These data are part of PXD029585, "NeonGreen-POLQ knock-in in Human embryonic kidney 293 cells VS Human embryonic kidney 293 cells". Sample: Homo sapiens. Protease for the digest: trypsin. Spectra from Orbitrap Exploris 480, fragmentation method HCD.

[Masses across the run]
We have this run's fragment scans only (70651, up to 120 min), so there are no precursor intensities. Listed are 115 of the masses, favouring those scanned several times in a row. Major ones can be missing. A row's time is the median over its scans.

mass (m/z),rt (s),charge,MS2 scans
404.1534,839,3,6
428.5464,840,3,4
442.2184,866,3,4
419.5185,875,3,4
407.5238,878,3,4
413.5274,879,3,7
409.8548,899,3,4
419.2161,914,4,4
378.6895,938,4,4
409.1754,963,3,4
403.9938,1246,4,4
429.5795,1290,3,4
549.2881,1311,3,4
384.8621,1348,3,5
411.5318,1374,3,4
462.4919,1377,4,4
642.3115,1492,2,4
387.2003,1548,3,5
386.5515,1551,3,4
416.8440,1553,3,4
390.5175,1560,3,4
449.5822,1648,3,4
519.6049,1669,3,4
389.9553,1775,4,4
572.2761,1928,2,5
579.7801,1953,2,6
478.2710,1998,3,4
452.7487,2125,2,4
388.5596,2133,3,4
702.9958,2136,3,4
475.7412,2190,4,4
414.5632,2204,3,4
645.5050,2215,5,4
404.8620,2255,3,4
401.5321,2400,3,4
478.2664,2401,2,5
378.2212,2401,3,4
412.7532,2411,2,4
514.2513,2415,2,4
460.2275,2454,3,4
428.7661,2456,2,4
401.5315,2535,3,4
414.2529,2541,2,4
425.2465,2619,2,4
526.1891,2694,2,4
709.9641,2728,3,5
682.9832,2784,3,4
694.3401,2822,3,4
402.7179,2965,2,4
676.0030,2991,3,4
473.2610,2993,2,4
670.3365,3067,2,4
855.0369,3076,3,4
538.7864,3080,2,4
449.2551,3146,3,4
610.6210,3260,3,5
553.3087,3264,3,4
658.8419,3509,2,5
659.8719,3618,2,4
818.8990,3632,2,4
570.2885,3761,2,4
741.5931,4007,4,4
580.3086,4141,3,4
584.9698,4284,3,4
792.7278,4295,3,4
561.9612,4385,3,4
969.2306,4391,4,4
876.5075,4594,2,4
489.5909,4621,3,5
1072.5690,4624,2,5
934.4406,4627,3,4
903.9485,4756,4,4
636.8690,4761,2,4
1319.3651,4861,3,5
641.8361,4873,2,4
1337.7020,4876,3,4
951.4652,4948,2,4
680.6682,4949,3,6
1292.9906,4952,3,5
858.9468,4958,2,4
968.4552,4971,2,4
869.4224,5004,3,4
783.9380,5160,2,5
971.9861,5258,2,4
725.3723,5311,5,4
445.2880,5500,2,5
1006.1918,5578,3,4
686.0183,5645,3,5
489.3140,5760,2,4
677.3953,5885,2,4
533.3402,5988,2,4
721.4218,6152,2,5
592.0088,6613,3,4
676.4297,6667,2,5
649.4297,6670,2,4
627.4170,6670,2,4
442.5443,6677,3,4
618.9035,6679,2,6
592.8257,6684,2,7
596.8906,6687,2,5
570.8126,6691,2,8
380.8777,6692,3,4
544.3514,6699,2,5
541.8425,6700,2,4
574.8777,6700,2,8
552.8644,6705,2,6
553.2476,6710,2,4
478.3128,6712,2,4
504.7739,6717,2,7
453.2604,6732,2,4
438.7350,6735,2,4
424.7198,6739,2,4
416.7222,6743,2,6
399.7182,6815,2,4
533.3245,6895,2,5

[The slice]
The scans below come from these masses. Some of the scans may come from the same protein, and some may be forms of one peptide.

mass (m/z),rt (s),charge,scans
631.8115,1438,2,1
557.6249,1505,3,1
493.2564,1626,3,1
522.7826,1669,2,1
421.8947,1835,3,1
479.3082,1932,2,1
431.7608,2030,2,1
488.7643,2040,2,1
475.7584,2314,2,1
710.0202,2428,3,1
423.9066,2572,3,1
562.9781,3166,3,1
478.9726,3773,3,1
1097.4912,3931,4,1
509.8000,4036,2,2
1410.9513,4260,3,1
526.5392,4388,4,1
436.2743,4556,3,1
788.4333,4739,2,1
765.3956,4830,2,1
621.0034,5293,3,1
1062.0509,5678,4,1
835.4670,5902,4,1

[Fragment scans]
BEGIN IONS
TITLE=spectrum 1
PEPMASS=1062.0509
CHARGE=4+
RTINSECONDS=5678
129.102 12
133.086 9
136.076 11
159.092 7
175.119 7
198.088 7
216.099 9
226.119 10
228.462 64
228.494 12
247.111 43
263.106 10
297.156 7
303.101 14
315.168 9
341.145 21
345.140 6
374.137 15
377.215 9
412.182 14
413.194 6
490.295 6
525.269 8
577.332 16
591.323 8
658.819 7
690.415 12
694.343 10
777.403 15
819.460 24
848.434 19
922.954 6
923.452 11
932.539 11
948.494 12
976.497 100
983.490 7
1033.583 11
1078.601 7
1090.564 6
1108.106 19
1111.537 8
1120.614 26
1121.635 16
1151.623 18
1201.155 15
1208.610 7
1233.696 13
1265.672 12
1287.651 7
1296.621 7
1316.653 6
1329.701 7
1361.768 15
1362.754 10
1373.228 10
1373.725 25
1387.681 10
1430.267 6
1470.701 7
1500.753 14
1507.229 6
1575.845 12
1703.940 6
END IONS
Candidates, best first: {"RLASYWAQPQDALSQEVSPEVWKDVQLSTIELSITTR": "99%"}
Peak labels:
- Imm-Y, 136.076
- Imm-W, 159.092
- y1, 175.119
- internal SQ-H2O, 198.088
- internal SQ, 216.099
- internal QP, 226.119
- internal AQP, 297.156
- internal PQD, 341.145
- internal SQE, 345.140
- y3, 377.215
- internal PQDA, 412.182
- y4, 490.295
- internal PQDAL, 525.269
- y5, 577.332
- b5, 591.323
- b11^2+, 658.819
- y6, 690.415
- b12^2+, 694.343
- b6, 777.403
- y7, 819.460
- b7, 848.434
- b16^2+, 922.954
- b16^2+ M+1, 923.452
- y8, 932.539
- b8, 976.497
- y9, 1033.583
- y29^3+, 1090.564
- y19^2+, 1108.106
- y10, 1120.614
- y20^2+, 1151.623
- y21^2+, 1201.155
- y11, 1233.696
- y22^2+, 1265.672
- b11, 1316.653
- y23^2+, 1329.701
- y12, 1361.768
- y24^2+, 1373.228
- y24^2+ M+1, 1373.725
- b12, 1387.681
- b13, 1500.753
- y14, 1575.845
- y15, 1703.940

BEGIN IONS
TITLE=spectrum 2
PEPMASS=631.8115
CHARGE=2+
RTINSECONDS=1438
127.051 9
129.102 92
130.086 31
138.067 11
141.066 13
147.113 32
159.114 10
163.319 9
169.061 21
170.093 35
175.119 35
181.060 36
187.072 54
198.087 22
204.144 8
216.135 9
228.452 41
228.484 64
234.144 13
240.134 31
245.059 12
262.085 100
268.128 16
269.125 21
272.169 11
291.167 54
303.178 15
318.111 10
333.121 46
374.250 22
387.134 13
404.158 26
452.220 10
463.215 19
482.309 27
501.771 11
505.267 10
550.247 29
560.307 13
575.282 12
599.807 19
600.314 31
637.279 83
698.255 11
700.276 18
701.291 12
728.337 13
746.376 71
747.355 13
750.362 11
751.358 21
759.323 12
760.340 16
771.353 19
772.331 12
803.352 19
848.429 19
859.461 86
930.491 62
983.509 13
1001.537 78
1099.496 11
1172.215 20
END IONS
Candidates, best first: {"NM(ox)AALDAADRAK": "99%"}
Peak labels:
- y1-H2O, 129.102
- y1-NH3, 130.086
- y1, 147.113
- b2-CH4SO, 198.087
- b2-NH3, 245.059
- b2, 262.085
- b3-CH4SO, 269.125
- b3, 333.121
- y3, 374.250
- b4-NH3, 387.134
- b4, 404.158
- b11-NH3^2+, 550.247
- y5, 560.307
- parent-CH4SO^2+, 599.807
- y7, 746.376
- y8, 859.461
- y9, 930.491
- y10, 1001.537
- b11-NH3, 1099.496

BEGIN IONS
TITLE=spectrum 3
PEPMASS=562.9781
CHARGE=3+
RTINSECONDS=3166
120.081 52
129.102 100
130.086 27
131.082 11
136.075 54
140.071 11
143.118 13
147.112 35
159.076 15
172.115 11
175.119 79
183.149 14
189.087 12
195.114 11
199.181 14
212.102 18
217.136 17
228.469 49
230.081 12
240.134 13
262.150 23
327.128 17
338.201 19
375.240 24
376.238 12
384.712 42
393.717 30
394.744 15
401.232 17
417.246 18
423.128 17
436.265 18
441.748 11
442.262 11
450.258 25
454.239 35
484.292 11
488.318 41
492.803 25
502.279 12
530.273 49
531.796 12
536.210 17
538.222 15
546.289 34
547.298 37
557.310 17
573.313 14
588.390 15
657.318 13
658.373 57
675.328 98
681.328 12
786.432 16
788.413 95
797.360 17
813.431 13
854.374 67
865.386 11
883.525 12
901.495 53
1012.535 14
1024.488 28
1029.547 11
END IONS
Candidates, best first: {"RIMEKQLLEELER": "99%"}
Peak labels:
- y1, 175.119
- b6-H2O^2+, 384.712
- b6^2+, 393.717
- b3, 401.232
- y3, 417.246
- b7-NH3^2+, 441.748
- b7^2+, 450.258
- a4, 502.279
- b4, 530.273
- y4, 546.289
- y5-H2O, 657.318
- b5, 658.373
- y5, 675.328
- b6, 786.432
- y6, 788.413
- y7, 901.495
- y8-NH3, 1012.535
- y8, 1029.547

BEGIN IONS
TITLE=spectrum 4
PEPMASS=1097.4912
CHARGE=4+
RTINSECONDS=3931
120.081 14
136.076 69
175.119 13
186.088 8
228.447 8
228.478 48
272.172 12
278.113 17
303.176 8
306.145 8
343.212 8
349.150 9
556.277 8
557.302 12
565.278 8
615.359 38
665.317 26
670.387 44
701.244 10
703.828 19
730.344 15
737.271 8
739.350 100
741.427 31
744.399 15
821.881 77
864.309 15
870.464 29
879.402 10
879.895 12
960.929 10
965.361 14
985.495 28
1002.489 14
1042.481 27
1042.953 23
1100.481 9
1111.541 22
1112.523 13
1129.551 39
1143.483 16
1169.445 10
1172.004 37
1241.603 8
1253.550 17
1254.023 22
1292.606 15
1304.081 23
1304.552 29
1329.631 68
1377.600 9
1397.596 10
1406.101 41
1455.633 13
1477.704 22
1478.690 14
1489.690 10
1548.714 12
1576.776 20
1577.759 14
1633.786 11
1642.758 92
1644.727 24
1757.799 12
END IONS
Candidates, best first: {"RLSEALAEDGSYNAVGFTYGSDYYDPSEPTEEEEPSKQR": "99%"}
Peak labels:
- Imm-F, 120.081
- Imm-Y, 136.076
- y1, 175.119
- internal NA, 186.088
- internal YN, 278.113
- y2, 303.176
- internal GFT, 306.145
- internal YNA, 349.150
- b11-H2O^2+, 556.277
- b5, 557.302
- b11^2+, 565.278
- y5, 615.359
- y11^2+, 665.317
- b6, 670.387
- b13^2+, 703.828
- b14-H2O^2+, 730.344
- b14^2+, 739.350
- b7, 741.427
- y6, 744.399
- y14^2+, 821.881
- b8, 870.464
- y15^2+, 879.402
- y16^2+, 960.929
- b9, 985.495
- y8, 1002.489
- b20-H2O^2+, 1042.481
- b11-H2O, 1111.541
- b11-NH3, 1112.523
- b11, 1129.551
- y19^2+, 1143.483
- y20^2+, 1172.004
- b12, 1292.606
- y11, 1329.631
- y23^2+, 1377.600
- y24-NH3^2+, 1397.596
- y24^2+, 1406.101
- y25^2+, 1455.633
- b14, 1477.704
- b15, 1576.776
- b16, 1633.786
- y14, 1642.758
- y15, 1757.799

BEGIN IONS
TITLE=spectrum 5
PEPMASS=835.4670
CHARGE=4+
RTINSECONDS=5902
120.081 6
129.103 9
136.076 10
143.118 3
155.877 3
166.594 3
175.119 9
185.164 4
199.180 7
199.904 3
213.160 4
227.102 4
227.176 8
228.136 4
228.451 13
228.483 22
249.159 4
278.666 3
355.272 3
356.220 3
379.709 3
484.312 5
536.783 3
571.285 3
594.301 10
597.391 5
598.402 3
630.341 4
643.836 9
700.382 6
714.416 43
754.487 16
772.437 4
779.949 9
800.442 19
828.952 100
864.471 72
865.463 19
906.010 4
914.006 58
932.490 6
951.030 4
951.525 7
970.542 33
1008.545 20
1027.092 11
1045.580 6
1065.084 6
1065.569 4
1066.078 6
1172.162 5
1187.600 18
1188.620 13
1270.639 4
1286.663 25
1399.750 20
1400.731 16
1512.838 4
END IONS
Candidates, best first: {"KLLELMENTDVIIVAGGDGTLQEVVTGVLRR": "90%"}
Peak labels:
- y1, 175.119
- internal VI-CO, 185.164
- internal LL-CO, 199.180
- internal VI, 213.160
- internal LL, 227.176
- internal VAG, 228.136
- b3, 355.272
- internal LLE, 356.220
- b4, 484.312
- b9^2+, 536.783
- b10^2+, 594.301
- b5, 597.391
- b11^2+, 643.836
- b12^2+, 700.382
- y13^2+, 714.416
- y15^2+, 800.442
- y16^2+, 828.952
- y17^2+, 864.471
- y18^2+, 914.006
- y19^2+, 970.542
- y20^2+, 1027.092
- b10, 1187.600
- b11, 1286.663
- b12, 1399.750
- b13, 1512.838

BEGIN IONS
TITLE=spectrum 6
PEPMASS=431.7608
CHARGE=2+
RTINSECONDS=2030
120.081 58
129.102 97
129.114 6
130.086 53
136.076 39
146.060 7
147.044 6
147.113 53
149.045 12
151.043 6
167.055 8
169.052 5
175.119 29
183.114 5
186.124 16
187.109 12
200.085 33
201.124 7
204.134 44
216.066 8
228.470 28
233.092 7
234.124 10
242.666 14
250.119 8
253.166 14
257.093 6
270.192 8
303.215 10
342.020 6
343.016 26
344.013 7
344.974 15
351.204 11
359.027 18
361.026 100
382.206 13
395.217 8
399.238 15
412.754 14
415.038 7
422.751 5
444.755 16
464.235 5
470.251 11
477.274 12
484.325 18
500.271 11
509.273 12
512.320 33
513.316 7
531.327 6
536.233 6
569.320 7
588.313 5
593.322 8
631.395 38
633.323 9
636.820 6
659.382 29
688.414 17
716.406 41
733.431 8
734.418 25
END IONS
Candidates, best first: {"LRELFGK": "98%"}
Peak labels:
- Imm-F, 120.081
- y1-H2O, 129.102
- Imm-R, 129.114
- y1-NH3, 130.086
- y1, 147.113
- y2-H2O, 186.124
- y2-NH3, 187.109
- y2, 204.134
- b2-NH3, 253.166
- b2, 270.192
- y3, 351.204
- b3-NH3, 382.206
- b3, 399.238
- parent-H2O^2+, 422.751
- a4, 484.325
- b4, 512.320
- y5, 593.322
- a5, 631.395
- b5, 659.382
- a6, 688.414
- b6, 716.406

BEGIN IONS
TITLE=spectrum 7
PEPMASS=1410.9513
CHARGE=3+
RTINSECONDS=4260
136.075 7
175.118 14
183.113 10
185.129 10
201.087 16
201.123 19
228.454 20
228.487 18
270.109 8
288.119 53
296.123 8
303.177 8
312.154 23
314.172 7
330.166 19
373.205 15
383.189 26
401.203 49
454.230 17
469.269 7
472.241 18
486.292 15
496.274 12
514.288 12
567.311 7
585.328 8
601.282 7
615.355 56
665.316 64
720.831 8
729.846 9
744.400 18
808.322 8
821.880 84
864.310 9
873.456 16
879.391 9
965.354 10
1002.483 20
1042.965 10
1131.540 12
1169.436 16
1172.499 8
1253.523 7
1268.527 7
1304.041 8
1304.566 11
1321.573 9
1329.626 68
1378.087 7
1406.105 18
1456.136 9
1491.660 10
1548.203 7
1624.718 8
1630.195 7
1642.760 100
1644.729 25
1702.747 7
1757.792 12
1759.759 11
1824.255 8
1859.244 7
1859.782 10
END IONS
Compared with scan 4, this peptide measures about 156.10 Da lighter. The peaks in common include that scan's y8, y11, y11^2+, y14, y14^2+, y15, y15^2+ and y24^2+. Moved by the same mass: that scan's b5 to 401.203 (b4 here), b6 to 514.288 (b5 here), b7 to 585.328 (b6 here), b14 to 1321.573 (b13 here).
Candidates, best first: {"LSEALAEDGSYNAVGFTYGSDYYDPSEPTEEEEPSKQR": "99%"}
Peak labels:
- Imm-Y, 136.075
- y1, 175.118
- b2-H2O, 183.113
- internal AL, 185.129
- internal EA, 201.087
- b2, 201.123
- internal SEA-H2O, 270.109
- internal SEA, 288.119
- y2, 303.177
- b3-H2O, 312.154
- internal EAL, 314.172
- b3, 330.166
- a4, 373.205
- b4-H2O, 383.189
- b4, 401.203
- a5, 486.292
- b5-H2O, 496.274
- b5, 514.288
- b6-H2O, 567.311
- b6, 585.328
- y5, 615.355
- y11^2+, 665.316
- y12-H2O^2+, 720.831
- y12^2+, 729.846
- y6, 744.400
- y14^2+, 821.880
- y7, 873.456
- y15^2+, 879.391
- y8, 1002.483
- y9, 1131.540
- y21^2+, 1253.523
- y22^2+, 1304.041
- b13-NH3, 1304.566
- b13, 1321.573
- y11, 1329.626
- y24^2+, 1406.105
- y27^2+, 1548.203
- b16, 1624.718
- y14, 1642.760
- y15, 1757.792

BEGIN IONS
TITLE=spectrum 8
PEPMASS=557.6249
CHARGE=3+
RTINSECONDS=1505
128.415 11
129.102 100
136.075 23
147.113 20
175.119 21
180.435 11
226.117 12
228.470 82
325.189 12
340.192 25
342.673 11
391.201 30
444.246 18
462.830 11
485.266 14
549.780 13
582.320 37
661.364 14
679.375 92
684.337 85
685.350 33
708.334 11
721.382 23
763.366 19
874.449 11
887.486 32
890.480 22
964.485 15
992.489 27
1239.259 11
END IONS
Candidates, best first: {"TQSRPGGPPNPPGPSPK": "90%"}
Peak labels:
- y1-H2O, 129.102
- y1, 147.113
- y7^2+, 340.192
- b7^2+, 342.673
- b8^2+, 391.201
- y5, 485.266
- y6, 582.320
- y7-H2O, 661.364
- y7, 679.375
- b7, 684.337
- y15^2+, 721.382
- y9, 890.480
- b10, 992.489

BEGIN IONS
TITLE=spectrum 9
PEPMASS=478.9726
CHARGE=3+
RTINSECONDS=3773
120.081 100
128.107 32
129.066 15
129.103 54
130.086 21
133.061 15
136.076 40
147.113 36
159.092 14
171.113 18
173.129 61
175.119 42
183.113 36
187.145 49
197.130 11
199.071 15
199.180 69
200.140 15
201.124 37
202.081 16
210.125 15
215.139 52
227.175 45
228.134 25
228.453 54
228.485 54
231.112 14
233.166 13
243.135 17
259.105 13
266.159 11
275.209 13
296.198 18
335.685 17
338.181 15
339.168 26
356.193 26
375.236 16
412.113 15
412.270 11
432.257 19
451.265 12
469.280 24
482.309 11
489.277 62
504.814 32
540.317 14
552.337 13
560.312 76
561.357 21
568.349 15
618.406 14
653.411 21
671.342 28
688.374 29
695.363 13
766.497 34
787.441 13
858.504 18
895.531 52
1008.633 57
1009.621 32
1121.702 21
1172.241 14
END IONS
Candidates, best first: {"VTLILELLQHKK": "99%"}
Peak labels:
- y1-H2O, 129.103
- y1-NH3, 130.086
- y1, 147.113
- a2, 173.129
- b2-H2O, 183.113
- b2, 201.124
- y2, 275.209
- b3-H2O, 296.198
- y6-NH3^2+, 375.236
- y3, 412.270
- y8^2+, 504.814
- y9^2+, 561.357
- y5, 653.411
- y6, 766.497
- y7, 895.531
- y8, 1008.633
- y9, 1121.702

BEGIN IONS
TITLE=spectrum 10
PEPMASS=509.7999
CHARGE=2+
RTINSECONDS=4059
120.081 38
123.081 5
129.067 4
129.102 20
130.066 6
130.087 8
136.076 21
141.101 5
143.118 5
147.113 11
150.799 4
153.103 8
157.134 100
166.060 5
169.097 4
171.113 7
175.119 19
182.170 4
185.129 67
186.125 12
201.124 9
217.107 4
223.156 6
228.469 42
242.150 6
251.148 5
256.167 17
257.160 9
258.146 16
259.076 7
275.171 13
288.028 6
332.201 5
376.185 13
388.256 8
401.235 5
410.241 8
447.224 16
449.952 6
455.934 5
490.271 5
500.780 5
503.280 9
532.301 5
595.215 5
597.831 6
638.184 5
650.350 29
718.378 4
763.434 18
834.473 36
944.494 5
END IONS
Candidates, best first: {"ALALFDIQK": "99%"}
Peak labels:
- Imm-F, 120.081
- y1-H2O, 129.102
- y1-NH3, 130.087
- y1, 147.113
- a2, 157.134
- b2, 185.129
- internal IQ, 242.150
- b3, 256.167
- y2-H2O, 257.160
- y2-NH3, 258.146
- y2, 275.171
- internal LFD, 376.185
- y3, 388.256
- internal ALFD, 447.224
- y4, 503.280
- y5, 650.350
- y6, 763.434
- y7, 834.473

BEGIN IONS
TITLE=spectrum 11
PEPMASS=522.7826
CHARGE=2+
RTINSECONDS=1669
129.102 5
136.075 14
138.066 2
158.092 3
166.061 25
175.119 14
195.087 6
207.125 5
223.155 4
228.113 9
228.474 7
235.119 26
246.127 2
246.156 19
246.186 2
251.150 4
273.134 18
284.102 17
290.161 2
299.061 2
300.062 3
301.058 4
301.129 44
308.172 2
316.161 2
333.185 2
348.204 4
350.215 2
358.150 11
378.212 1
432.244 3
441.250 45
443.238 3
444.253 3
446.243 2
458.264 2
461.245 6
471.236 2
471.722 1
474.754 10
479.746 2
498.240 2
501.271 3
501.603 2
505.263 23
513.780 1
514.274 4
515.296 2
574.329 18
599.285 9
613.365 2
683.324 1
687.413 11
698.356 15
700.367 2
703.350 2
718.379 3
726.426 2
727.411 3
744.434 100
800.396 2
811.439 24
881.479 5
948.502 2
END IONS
Candidates, best first: {"YHGILQASR": "99%"}
Peak labels:
- Imm-Y, 136.075
- y1-NH3, 158.092
- y1, 175.119
- internal HG, 195.087
- a2, 273.134
- b2, 301.129
- internal HGI, 308.172
- y3-NH3, 316.161
- y3, 333.185
- b3, 358.150
- y8-H2O^2+, 432.244
- y8^2+, 441.250
- y4-H2O, 443.238
- y4, 461.245
- b4, 471.236
- parent-H2O^2+, 513.780
- y5, 574.329
- y6, 687.413
- y7-H2O, 726.426
- y7-NH3, 727.411
- y7, 744.434

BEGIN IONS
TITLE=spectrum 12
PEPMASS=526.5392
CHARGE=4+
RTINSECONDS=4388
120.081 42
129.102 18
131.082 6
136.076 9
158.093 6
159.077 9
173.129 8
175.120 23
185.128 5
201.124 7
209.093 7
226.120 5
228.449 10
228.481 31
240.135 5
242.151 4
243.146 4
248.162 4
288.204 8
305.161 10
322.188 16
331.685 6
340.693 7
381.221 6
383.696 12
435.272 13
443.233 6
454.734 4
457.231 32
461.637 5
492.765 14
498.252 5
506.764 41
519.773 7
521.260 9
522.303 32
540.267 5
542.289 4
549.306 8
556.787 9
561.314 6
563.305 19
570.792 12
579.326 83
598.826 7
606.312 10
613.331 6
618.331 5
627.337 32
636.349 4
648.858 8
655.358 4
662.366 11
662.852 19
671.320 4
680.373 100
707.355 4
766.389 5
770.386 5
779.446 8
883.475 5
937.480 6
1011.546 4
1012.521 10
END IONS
Candidates, best first: {"NKDALSHFVIAGAVTGSLFR": "98%"}
Peak labels:
- Imm-F, 120.081
- internal TG-CO, 131.082
- y1-NH3, 158.093
- internal TG, 159.077
- internal LS-CO, 173.129
- y1, 175.120
- internal AL, 185.128
- internal LS, 201.124
- b2-NH3, 226.120
- internal IAG, 242.151
- b2, 243.146
- y2, 322.188
- y6-H2O^2+, 331.685
- y6^2+, 340.693
- y7-H2O^2+, 381.221
- b7^2+, 383.696
- y3, 435.272
- b8^2+, 457.231
- b9-NH3^2+, 498.252
- b9^2+, 506.764
- y4, 522.303
- b5, 542.289
- y5-H2O, 561.314
- b10^2+, 563.305
- y5, 579.326
- b11^2+, 598.826
- b12-H2O^2+, 618.331
- b12^2+, 627.337
- y6-H2O, 662.366
- b13^2+, 662.852
- y6, 680.373
- b7, 766.389
- y7, 779.446
- b9, 1012.521

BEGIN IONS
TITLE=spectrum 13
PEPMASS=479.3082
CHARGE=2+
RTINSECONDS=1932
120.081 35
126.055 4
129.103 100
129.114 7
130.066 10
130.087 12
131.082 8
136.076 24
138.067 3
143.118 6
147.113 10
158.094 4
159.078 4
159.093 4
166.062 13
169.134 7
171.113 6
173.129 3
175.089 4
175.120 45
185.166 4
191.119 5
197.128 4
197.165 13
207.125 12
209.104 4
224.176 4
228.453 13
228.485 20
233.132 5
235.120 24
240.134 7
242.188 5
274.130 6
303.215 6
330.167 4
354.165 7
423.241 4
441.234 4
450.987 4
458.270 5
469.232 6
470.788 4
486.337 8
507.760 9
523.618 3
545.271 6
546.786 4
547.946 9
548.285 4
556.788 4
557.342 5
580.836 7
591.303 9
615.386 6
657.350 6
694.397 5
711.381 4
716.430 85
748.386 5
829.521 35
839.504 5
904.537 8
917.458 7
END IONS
Candidates, best first: {"KITEVLVR": "90%"}
Peak labels:
- Imm-R, 129.114
- y1-NH3, 158.094
- y1, 175.120
- b2-H2O, 224.176
- b2, 242.188
- internal TEV, 330.167
- parent-NH3^2+, 470.788
- y4, 486.337
- y5, 615.386
- y6, 716.430
- y7, 829.521

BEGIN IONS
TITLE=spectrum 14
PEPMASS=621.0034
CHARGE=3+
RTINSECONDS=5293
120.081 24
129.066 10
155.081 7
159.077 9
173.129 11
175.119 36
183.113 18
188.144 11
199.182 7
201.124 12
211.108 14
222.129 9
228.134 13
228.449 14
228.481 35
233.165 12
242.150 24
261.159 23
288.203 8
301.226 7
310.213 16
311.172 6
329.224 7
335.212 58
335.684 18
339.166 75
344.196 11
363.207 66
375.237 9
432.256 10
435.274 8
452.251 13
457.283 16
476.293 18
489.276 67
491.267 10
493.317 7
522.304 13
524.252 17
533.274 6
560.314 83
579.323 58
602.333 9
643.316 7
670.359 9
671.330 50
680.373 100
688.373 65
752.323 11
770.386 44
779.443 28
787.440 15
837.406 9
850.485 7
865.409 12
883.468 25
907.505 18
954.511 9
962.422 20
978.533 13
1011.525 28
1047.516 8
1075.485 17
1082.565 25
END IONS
Compared with scan 12, the neutral mass is about 242.14 Da lighter. Recurring here: scan 12's y1, y3, y4, y5, y6 and y7. Shifted by that mass: scan 12's b7 to 524.252 (b5 here), b9 to 770.386 (b7 here).
Candidates, best first: {"DALSHFVIAGAVTGSLFR": "99%"}
Peak labels:
- Imm-F, 120.081
- a2, 159.077
- y1, 175.119
- internal GAV, 228.134
- internal IAG, 242.150
- y3, 435.274
- y4, 522.304
- b5, 524.252
- y5, 579.323
- b14^2+, 670.359
- y6, 680.373
- b7, 770.386
- y7, 779.443
- y8, 850.485
- b8, 883.468
- y9, 907.505
- b9, 954.511
- y10, 978.533
- b10, 1011.525
- b11, 1082.565

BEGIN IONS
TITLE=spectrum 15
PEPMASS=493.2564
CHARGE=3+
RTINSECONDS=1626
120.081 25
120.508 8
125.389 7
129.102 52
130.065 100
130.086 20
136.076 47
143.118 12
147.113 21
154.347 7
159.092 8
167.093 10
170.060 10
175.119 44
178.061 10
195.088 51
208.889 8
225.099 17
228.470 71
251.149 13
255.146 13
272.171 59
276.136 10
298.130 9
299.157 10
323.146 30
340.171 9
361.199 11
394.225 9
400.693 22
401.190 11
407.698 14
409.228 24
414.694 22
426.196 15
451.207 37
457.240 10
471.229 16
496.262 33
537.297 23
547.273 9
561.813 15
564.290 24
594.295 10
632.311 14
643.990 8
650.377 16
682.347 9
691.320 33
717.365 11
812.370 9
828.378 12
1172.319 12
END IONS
Candidates, best first: {"RQYENHIFVGSK": "90%"}
Peak labels:
- Imm-F, 120.081
- y1-H2O, 129.102
- y1-NH3, 130.086
- Imm-Y, 136.076
- y1, 147.113
- y7^2+, 394.225
- b6^2+, 414.694
- b7^2+, 471.229
- y5, 537.297
- b9^2+, 594.295
- y6, 650.377
- b5, 691.320
- b6, 828.378

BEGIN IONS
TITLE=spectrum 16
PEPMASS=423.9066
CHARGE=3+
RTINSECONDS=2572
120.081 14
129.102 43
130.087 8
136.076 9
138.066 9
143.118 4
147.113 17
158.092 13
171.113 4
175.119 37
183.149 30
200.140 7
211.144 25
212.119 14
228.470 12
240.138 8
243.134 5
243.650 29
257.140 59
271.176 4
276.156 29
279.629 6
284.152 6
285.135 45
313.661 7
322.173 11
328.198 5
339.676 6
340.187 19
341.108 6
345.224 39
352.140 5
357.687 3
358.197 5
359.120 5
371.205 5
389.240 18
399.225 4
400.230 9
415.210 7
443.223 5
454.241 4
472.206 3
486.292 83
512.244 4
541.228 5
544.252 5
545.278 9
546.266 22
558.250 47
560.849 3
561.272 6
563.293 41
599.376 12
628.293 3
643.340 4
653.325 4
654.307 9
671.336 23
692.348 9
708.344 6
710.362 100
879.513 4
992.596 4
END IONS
Candidates, best first: {"AKENDLLPLEK": "99%"}
Peak labels:
- y1-H2O, 129.102
- y1-NH3, 130.087
- y1, 147.113
- b2, 200.140
- y4^2+, 243.650
- y2, 276.156
- b5^2+, 279.629
- internal PLE-H2O, 322.173
- internal PLE, 340.187
- internal END-H2O, 341.108
- internal END, 359.120
- y3, 389.240
- y10^3+, 400.230
- b4, 443.223
- internal ENDL, 472.206
- y4, 486.292
- b5-NH3, 541.228
- b5, 558.250
- y5, 599.376
- a6, 643.340
- b6-H2O, 653.325
- b6-NH3, 654.307
- b6, 671.336

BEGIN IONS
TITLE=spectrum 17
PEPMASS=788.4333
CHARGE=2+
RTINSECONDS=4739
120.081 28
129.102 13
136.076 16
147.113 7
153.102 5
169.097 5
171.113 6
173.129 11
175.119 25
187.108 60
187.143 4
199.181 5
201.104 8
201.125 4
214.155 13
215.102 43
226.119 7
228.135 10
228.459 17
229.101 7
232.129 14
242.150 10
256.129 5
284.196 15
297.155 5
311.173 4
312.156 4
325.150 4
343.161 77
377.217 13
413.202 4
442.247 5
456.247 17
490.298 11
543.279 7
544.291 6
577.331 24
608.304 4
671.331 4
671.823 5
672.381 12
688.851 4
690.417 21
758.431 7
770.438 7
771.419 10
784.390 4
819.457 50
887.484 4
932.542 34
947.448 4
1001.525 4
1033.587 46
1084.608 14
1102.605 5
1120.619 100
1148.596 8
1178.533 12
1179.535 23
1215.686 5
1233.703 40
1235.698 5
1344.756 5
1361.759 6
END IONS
Against scan 1, this peptide measures about 2669.32 Da lighter. Shared peaks include that scan's y5, y6, y7, y8, y9, y10, y11 and y12.
Candidates, best first: {"DVQLSTIELSITTR": "99%"}
Peak labels:
- internal LS-CO, 173.129
- y1, 175.119
- a2, 187.108
- internal LS, 201.125
- internal QL-CO, 214.155
- b2, 215.102
- internal VQ, 228.135
- internal QL, 242.150
- b3-H2O, 325.150
- b3, 343.161
- y3, 377.217
- b4, 456.247
- y4, 490.298
- b5, 543.279
- y5, 577.331
- y12-H2O^2+, 672.381
- y6, 690.417
- y7, 819.457
- y8, 932.542
- y9, 1033.587
- y10-H2O, 1102.605
- y10, 1120.619
- y11-H2O, 1215.686
- y11, 1233.703
- y12, 1361.759

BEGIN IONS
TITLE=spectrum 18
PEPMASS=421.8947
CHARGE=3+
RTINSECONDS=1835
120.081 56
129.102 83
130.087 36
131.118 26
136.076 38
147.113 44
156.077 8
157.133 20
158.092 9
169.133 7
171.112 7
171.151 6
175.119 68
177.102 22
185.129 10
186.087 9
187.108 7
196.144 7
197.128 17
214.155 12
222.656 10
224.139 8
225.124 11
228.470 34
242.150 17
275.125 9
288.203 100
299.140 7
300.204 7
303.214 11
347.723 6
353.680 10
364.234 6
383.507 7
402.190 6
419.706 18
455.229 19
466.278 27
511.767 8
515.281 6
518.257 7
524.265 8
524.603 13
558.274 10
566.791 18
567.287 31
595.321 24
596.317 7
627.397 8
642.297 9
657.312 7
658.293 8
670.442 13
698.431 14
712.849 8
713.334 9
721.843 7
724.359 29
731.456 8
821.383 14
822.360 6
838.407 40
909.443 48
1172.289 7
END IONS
Candidates, best first: {"IQLANEEYKR": "99%"}
Peak labels:
- Imm-Y, 136.076
- y1-NH3, 158.092
- y1, 175.119
- a2, 214.155
- b2-H2O, 224.139
- b2-NH3, 225.124
- b2, 242.150
- y2, 303.214
- y5-H2O^2+, 353.680
- y6^2+, 419.706
- y7^2+, 455.229
- y3, 466.278
- y8^2+, 511.767
- y9-H2O^2+, 566.791
- y9-NH3^2+, 567.287
- y4, 595.321
- y5, 724.359
- y6-NH3, 821.383
- y6, 838.407
- y7, 909.443

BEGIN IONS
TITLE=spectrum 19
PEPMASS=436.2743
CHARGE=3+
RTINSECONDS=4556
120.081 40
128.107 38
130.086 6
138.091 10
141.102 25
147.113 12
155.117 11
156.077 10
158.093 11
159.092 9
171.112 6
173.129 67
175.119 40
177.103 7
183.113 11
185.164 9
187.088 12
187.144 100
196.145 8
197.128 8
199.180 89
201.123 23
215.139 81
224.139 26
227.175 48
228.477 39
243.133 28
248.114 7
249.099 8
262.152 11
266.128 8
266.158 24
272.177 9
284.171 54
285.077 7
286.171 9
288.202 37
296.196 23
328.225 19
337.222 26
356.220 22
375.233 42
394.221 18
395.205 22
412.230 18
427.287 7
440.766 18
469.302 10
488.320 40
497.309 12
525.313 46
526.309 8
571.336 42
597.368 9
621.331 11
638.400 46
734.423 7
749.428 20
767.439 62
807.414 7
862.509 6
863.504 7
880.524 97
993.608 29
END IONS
Against scan 9, the neutral mass is about 128.09 Da lighter. The peaks in common include that scan's b2 and y1. Moved by the same mass: scan 9's y3 to 284.171 (y2 here), y5 to 525.313 (y4 here), y6 to 638.400 (y5 here), y7 to 767.439 (y6 here), y8 to 880.524 (y7 here).
Candidates, best first: {"VTLILELLQHK": "99%"}
Peak labels:
- y1-NH3, 130.086
- y1, 147.113
- a2, 173.129
- b2-H2O, 183.113
- b2, 201.123
- y2-H2O, 266.158
- y2, 284.171
- b3-H2O, 296.196
- internal TLI, 328.225
- internal ILE, 356.220
- y3-H2O, 394.221
- y3-NH3, 395.205
- y3, 412.230
- b4, 427.287
- y7^2+, 440.766
- internal LILE, 469.302
- y8^2+, 497.309
- y4, 525.313
- y5, 638.400
- y6-H2O, 749.428
- y6, 767.439
- y7-H2O, 862.509
- y7-NH3, 863.504
- y7, 880.524
- y8, 993.608

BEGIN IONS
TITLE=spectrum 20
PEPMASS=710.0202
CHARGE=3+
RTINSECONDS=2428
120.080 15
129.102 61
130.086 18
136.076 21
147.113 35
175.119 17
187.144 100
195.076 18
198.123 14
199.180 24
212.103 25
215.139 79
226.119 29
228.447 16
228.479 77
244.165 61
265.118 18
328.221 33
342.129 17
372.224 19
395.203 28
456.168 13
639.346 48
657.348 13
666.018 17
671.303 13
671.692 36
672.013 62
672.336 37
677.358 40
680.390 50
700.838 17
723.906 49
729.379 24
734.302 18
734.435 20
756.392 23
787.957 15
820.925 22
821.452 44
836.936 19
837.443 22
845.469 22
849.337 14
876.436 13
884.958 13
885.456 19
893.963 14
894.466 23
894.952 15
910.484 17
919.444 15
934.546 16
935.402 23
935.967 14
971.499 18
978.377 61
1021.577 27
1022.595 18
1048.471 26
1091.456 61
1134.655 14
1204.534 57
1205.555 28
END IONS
Candidates, best first: {"NPEDKSPQLSLSPRPAS(ph)PK": "95%"}
Peak labels:
- y1-H2O, 129.102
- y1-NH3, 130.086
- y1, 147.113
- b2-NH3, 195.076
- b2, 212.103
- y2, 244.165
- internal PED, 342.129
- b4, 456.168
- b6, 671.303
- y12-NH3^2+, 672.336
- parent-H3PO4^3+, 677.358
- y13-H3PO4^2+, 680.390
- y14-H3PO4^2+, 723.906
- y13^2+, 729.379
- y7-H3PO4, 734.435
- y15-H3PO4^2+, 787.957
- y8-H3PO4, 821.452
- y15^2+, 836.936
- y15^2+ M+1, 837.443
- y16-H3PO4^2+, 845.469
- y16-H2O^2+, 885.456
- b17-H3PO4^2+, 893.963
- y16^2+, 894.466
- y8, 919.444
- y9-H3PO4, 934.546
- y10-H3PO4, 1021.577
- y11-H3PO4, 1134.655

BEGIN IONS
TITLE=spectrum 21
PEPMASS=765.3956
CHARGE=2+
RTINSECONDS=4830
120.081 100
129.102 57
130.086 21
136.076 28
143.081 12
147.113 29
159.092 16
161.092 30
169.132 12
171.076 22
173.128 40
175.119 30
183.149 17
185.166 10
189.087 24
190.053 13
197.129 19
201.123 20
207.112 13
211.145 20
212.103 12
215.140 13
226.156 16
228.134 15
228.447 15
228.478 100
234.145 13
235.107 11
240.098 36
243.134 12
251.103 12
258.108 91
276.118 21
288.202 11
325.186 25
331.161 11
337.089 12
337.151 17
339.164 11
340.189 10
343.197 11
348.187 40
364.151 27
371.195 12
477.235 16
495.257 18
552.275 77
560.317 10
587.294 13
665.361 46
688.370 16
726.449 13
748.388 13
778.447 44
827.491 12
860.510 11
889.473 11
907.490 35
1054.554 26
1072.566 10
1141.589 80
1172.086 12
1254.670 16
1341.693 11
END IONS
Candidates, best first: {"TSSISFEILGFNSK": "99%"}
Peak labels:
- Imm-F, 120.081
- y1-H2O, 129.102
- y1-NH3, 130.086
- y1, 147.113
- a2, 161.092
- b2-H2O, 171.076
- internal SI-CO, 173.128
- b2, 189.087
- internal SI, 201.123
- internal SF-CO, 207.112
- internal EI-CO, 215.140
- y2, 234.145
- internal SF, 235.107
- internal EI, 243.134
- b3-H2O, 258.108
- b3, 276.118
- y3-NH3, 331.161
- y3, 348.187
- internal SFE, 364.151
- b4-H2O, 371.195
- internal ISFE, 477.235
- y4, 495.257
- y5, 552.275
- y6, 665.361
- y7, 778.447
- y8-H2O, 889.473
- y8, 907.490
- y9, 1054.554
- y10, 1141.589
- y11, 1254.670
- y12, 1341.693

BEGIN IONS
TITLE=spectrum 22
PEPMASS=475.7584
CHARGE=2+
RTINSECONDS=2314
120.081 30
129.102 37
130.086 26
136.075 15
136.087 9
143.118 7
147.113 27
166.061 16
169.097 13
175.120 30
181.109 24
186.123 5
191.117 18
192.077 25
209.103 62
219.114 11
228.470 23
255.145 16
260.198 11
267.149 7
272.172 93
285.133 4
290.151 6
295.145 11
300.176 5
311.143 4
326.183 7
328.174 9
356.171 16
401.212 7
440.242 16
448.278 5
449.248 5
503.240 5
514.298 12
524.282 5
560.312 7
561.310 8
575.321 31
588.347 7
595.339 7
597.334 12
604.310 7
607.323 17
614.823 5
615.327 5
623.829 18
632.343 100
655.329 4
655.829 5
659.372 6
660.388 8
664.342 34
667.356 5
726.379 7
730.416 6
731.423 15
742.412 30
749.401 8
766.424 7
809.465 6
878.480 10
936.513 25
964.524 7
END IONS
Candidates, best first: {"AHFFSTLK": "99%"}
Peak labels:
- Imm-F, 120.081
- y1-H2O, 129.102
- y1-NH3, 130.086
- y1, 147.113
- a2, 181.109
- b2, 209.103
- y2, 260.198
- a3, 328.174
- b3, 356.171
- y7^2+, 440.242
- y4, 448.278
- b4, 503.240
- y5, 595.339
- y6, 742.412

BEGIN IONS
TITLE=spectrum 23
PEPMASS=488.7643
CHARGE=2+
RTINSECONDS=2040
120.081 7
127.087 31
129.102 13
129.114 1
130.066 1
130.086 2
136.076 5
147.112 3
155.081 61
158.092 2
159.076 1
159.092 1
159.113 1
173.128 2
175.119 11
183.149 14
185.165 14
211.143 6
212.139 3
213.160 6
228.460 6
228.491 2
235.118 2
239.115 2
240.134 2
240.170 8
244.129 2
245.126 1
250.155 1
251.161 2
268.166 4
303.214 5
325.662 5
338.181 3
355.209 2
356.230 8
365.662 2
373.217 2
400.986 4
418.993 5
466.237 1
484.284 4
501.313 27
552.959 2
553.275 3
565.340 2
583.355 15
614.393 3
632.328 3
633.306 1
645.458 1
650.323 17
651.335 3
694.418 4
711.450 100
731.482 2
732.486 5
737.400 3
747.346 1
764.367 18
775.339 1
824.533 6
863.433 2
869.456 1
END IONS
Candidates, best first: {"LVNPSQYR": "99%"}
Peak labels:
- Imm-R, 129.114
- Imm-Y, 136.076
- y1-NH3, 158.092
- y1, 175.119
- a2, 185.165
- b2, 213.160
- y5^2+, 325.662
- y2, 338.181
- y3, 466.237
- y4, 553.275
- y5-NH3, 633.306
- y5, 650.323
- y6-NH3, 747.346
- y6, 764.367
- y7, 863.433

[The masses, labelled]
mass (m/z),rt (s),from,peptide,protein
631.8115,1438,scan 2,NM(ox)AALDAADRAK,CDIPT
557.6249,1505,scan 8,TQSRPGGPPNPPGPSPK,WIZ
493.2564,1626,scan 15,RQYENHIFVGSK,MRPS30
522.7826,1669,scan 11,YHGILQASR,SLC25A19
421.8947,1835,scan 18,IQLANEEYKR,VMA12
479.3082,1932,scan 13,KITEVLVR,GTPBP2
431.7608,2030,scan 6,LRELFGK,TIMMDC1
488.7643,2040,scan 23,LVNPSQYR,GTPBP2
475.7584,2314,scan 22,AHFFSTLK,AGK
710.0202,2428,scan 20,NPEDKSPQLSLSPRPAS(ph)PK,WIZ
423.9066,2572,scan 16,AKENDLLPLEK,SFSWAP
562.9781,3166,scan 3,RIMEKQLLEELER,ARGLU1
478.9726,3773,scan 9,VTLILELLQHKK,HEATR1
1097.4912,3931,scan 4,RLSEALAEDGSYNAVGFTYGSDYYDPSEPTEEEEPSKQR,SFSWAP
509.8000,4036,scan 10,ALALFDIQK,ZNF8
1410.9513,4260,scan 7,LSEALAEDGSYNAVGFTYGSDYYDPSEPTEEEEPSKQR,SFSWAP
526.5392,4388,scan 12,NKDALSHFVIAGAVTGSLFR,TIMMDC1
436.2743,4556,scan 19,VTLILELLQHK,HEATR1
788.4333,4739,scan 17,DVQLSTIELSITTR,AGK
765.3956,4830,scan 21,TSSISFEILGFNSK,GTPBP2
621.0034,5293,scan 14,DALSHFVIAGAVTGSLFR,TIMMDC1
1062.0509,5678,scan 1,RLASYWAQPQDALSQEVSPEVWKDVQLSTIELSITTR,AGK
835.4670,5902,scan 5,KLLELMENTDVIIVAGGDGTLQEVVTGVLRR,AGK

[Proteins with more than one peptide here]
- Scans 1, 5, 17 and 22: 4 peptides of Acylglycerol kinase, mitochondrial (AGK, Q53H12). These scans cover residues 108-138, 235-242 and 282-318 of its 422 residues.
- Scans 4, 7 and 16: 3 peptides of Splicing factor, suppressor of white-apricot homolog (SFSWAP, Q12872). These scans cover residues 135-173 and 585-595 of its 951 residues.
- Scans 6, 12 and 14: 3 peptides of Complex I assembly factor TIMMDC1, mitochondrial (TIMMDC1, Q9NPL8). These scans cover residues 58-64 and 161-180 of its 285 residues.
- Scans 8 and 20: 2 peptides of Protein Wiz (WIZ, O95785). These scans cover residues 1001-1019 and 1092-1108 of its 1651 residues.
- Scans 9 and 19: 2 peptides of HEAT repeat-containing protein 1 (HEATR1, Q9H583). These scans cover residues 1207-1218 of its 2144 residues.
- Scans 13, 21 and 23: 3 peptides of GTP-binding protein 2 (GTPBP2, Q9BX10). These scans cover residues 74-81, 155-162 and 220-233 of its 602 residues.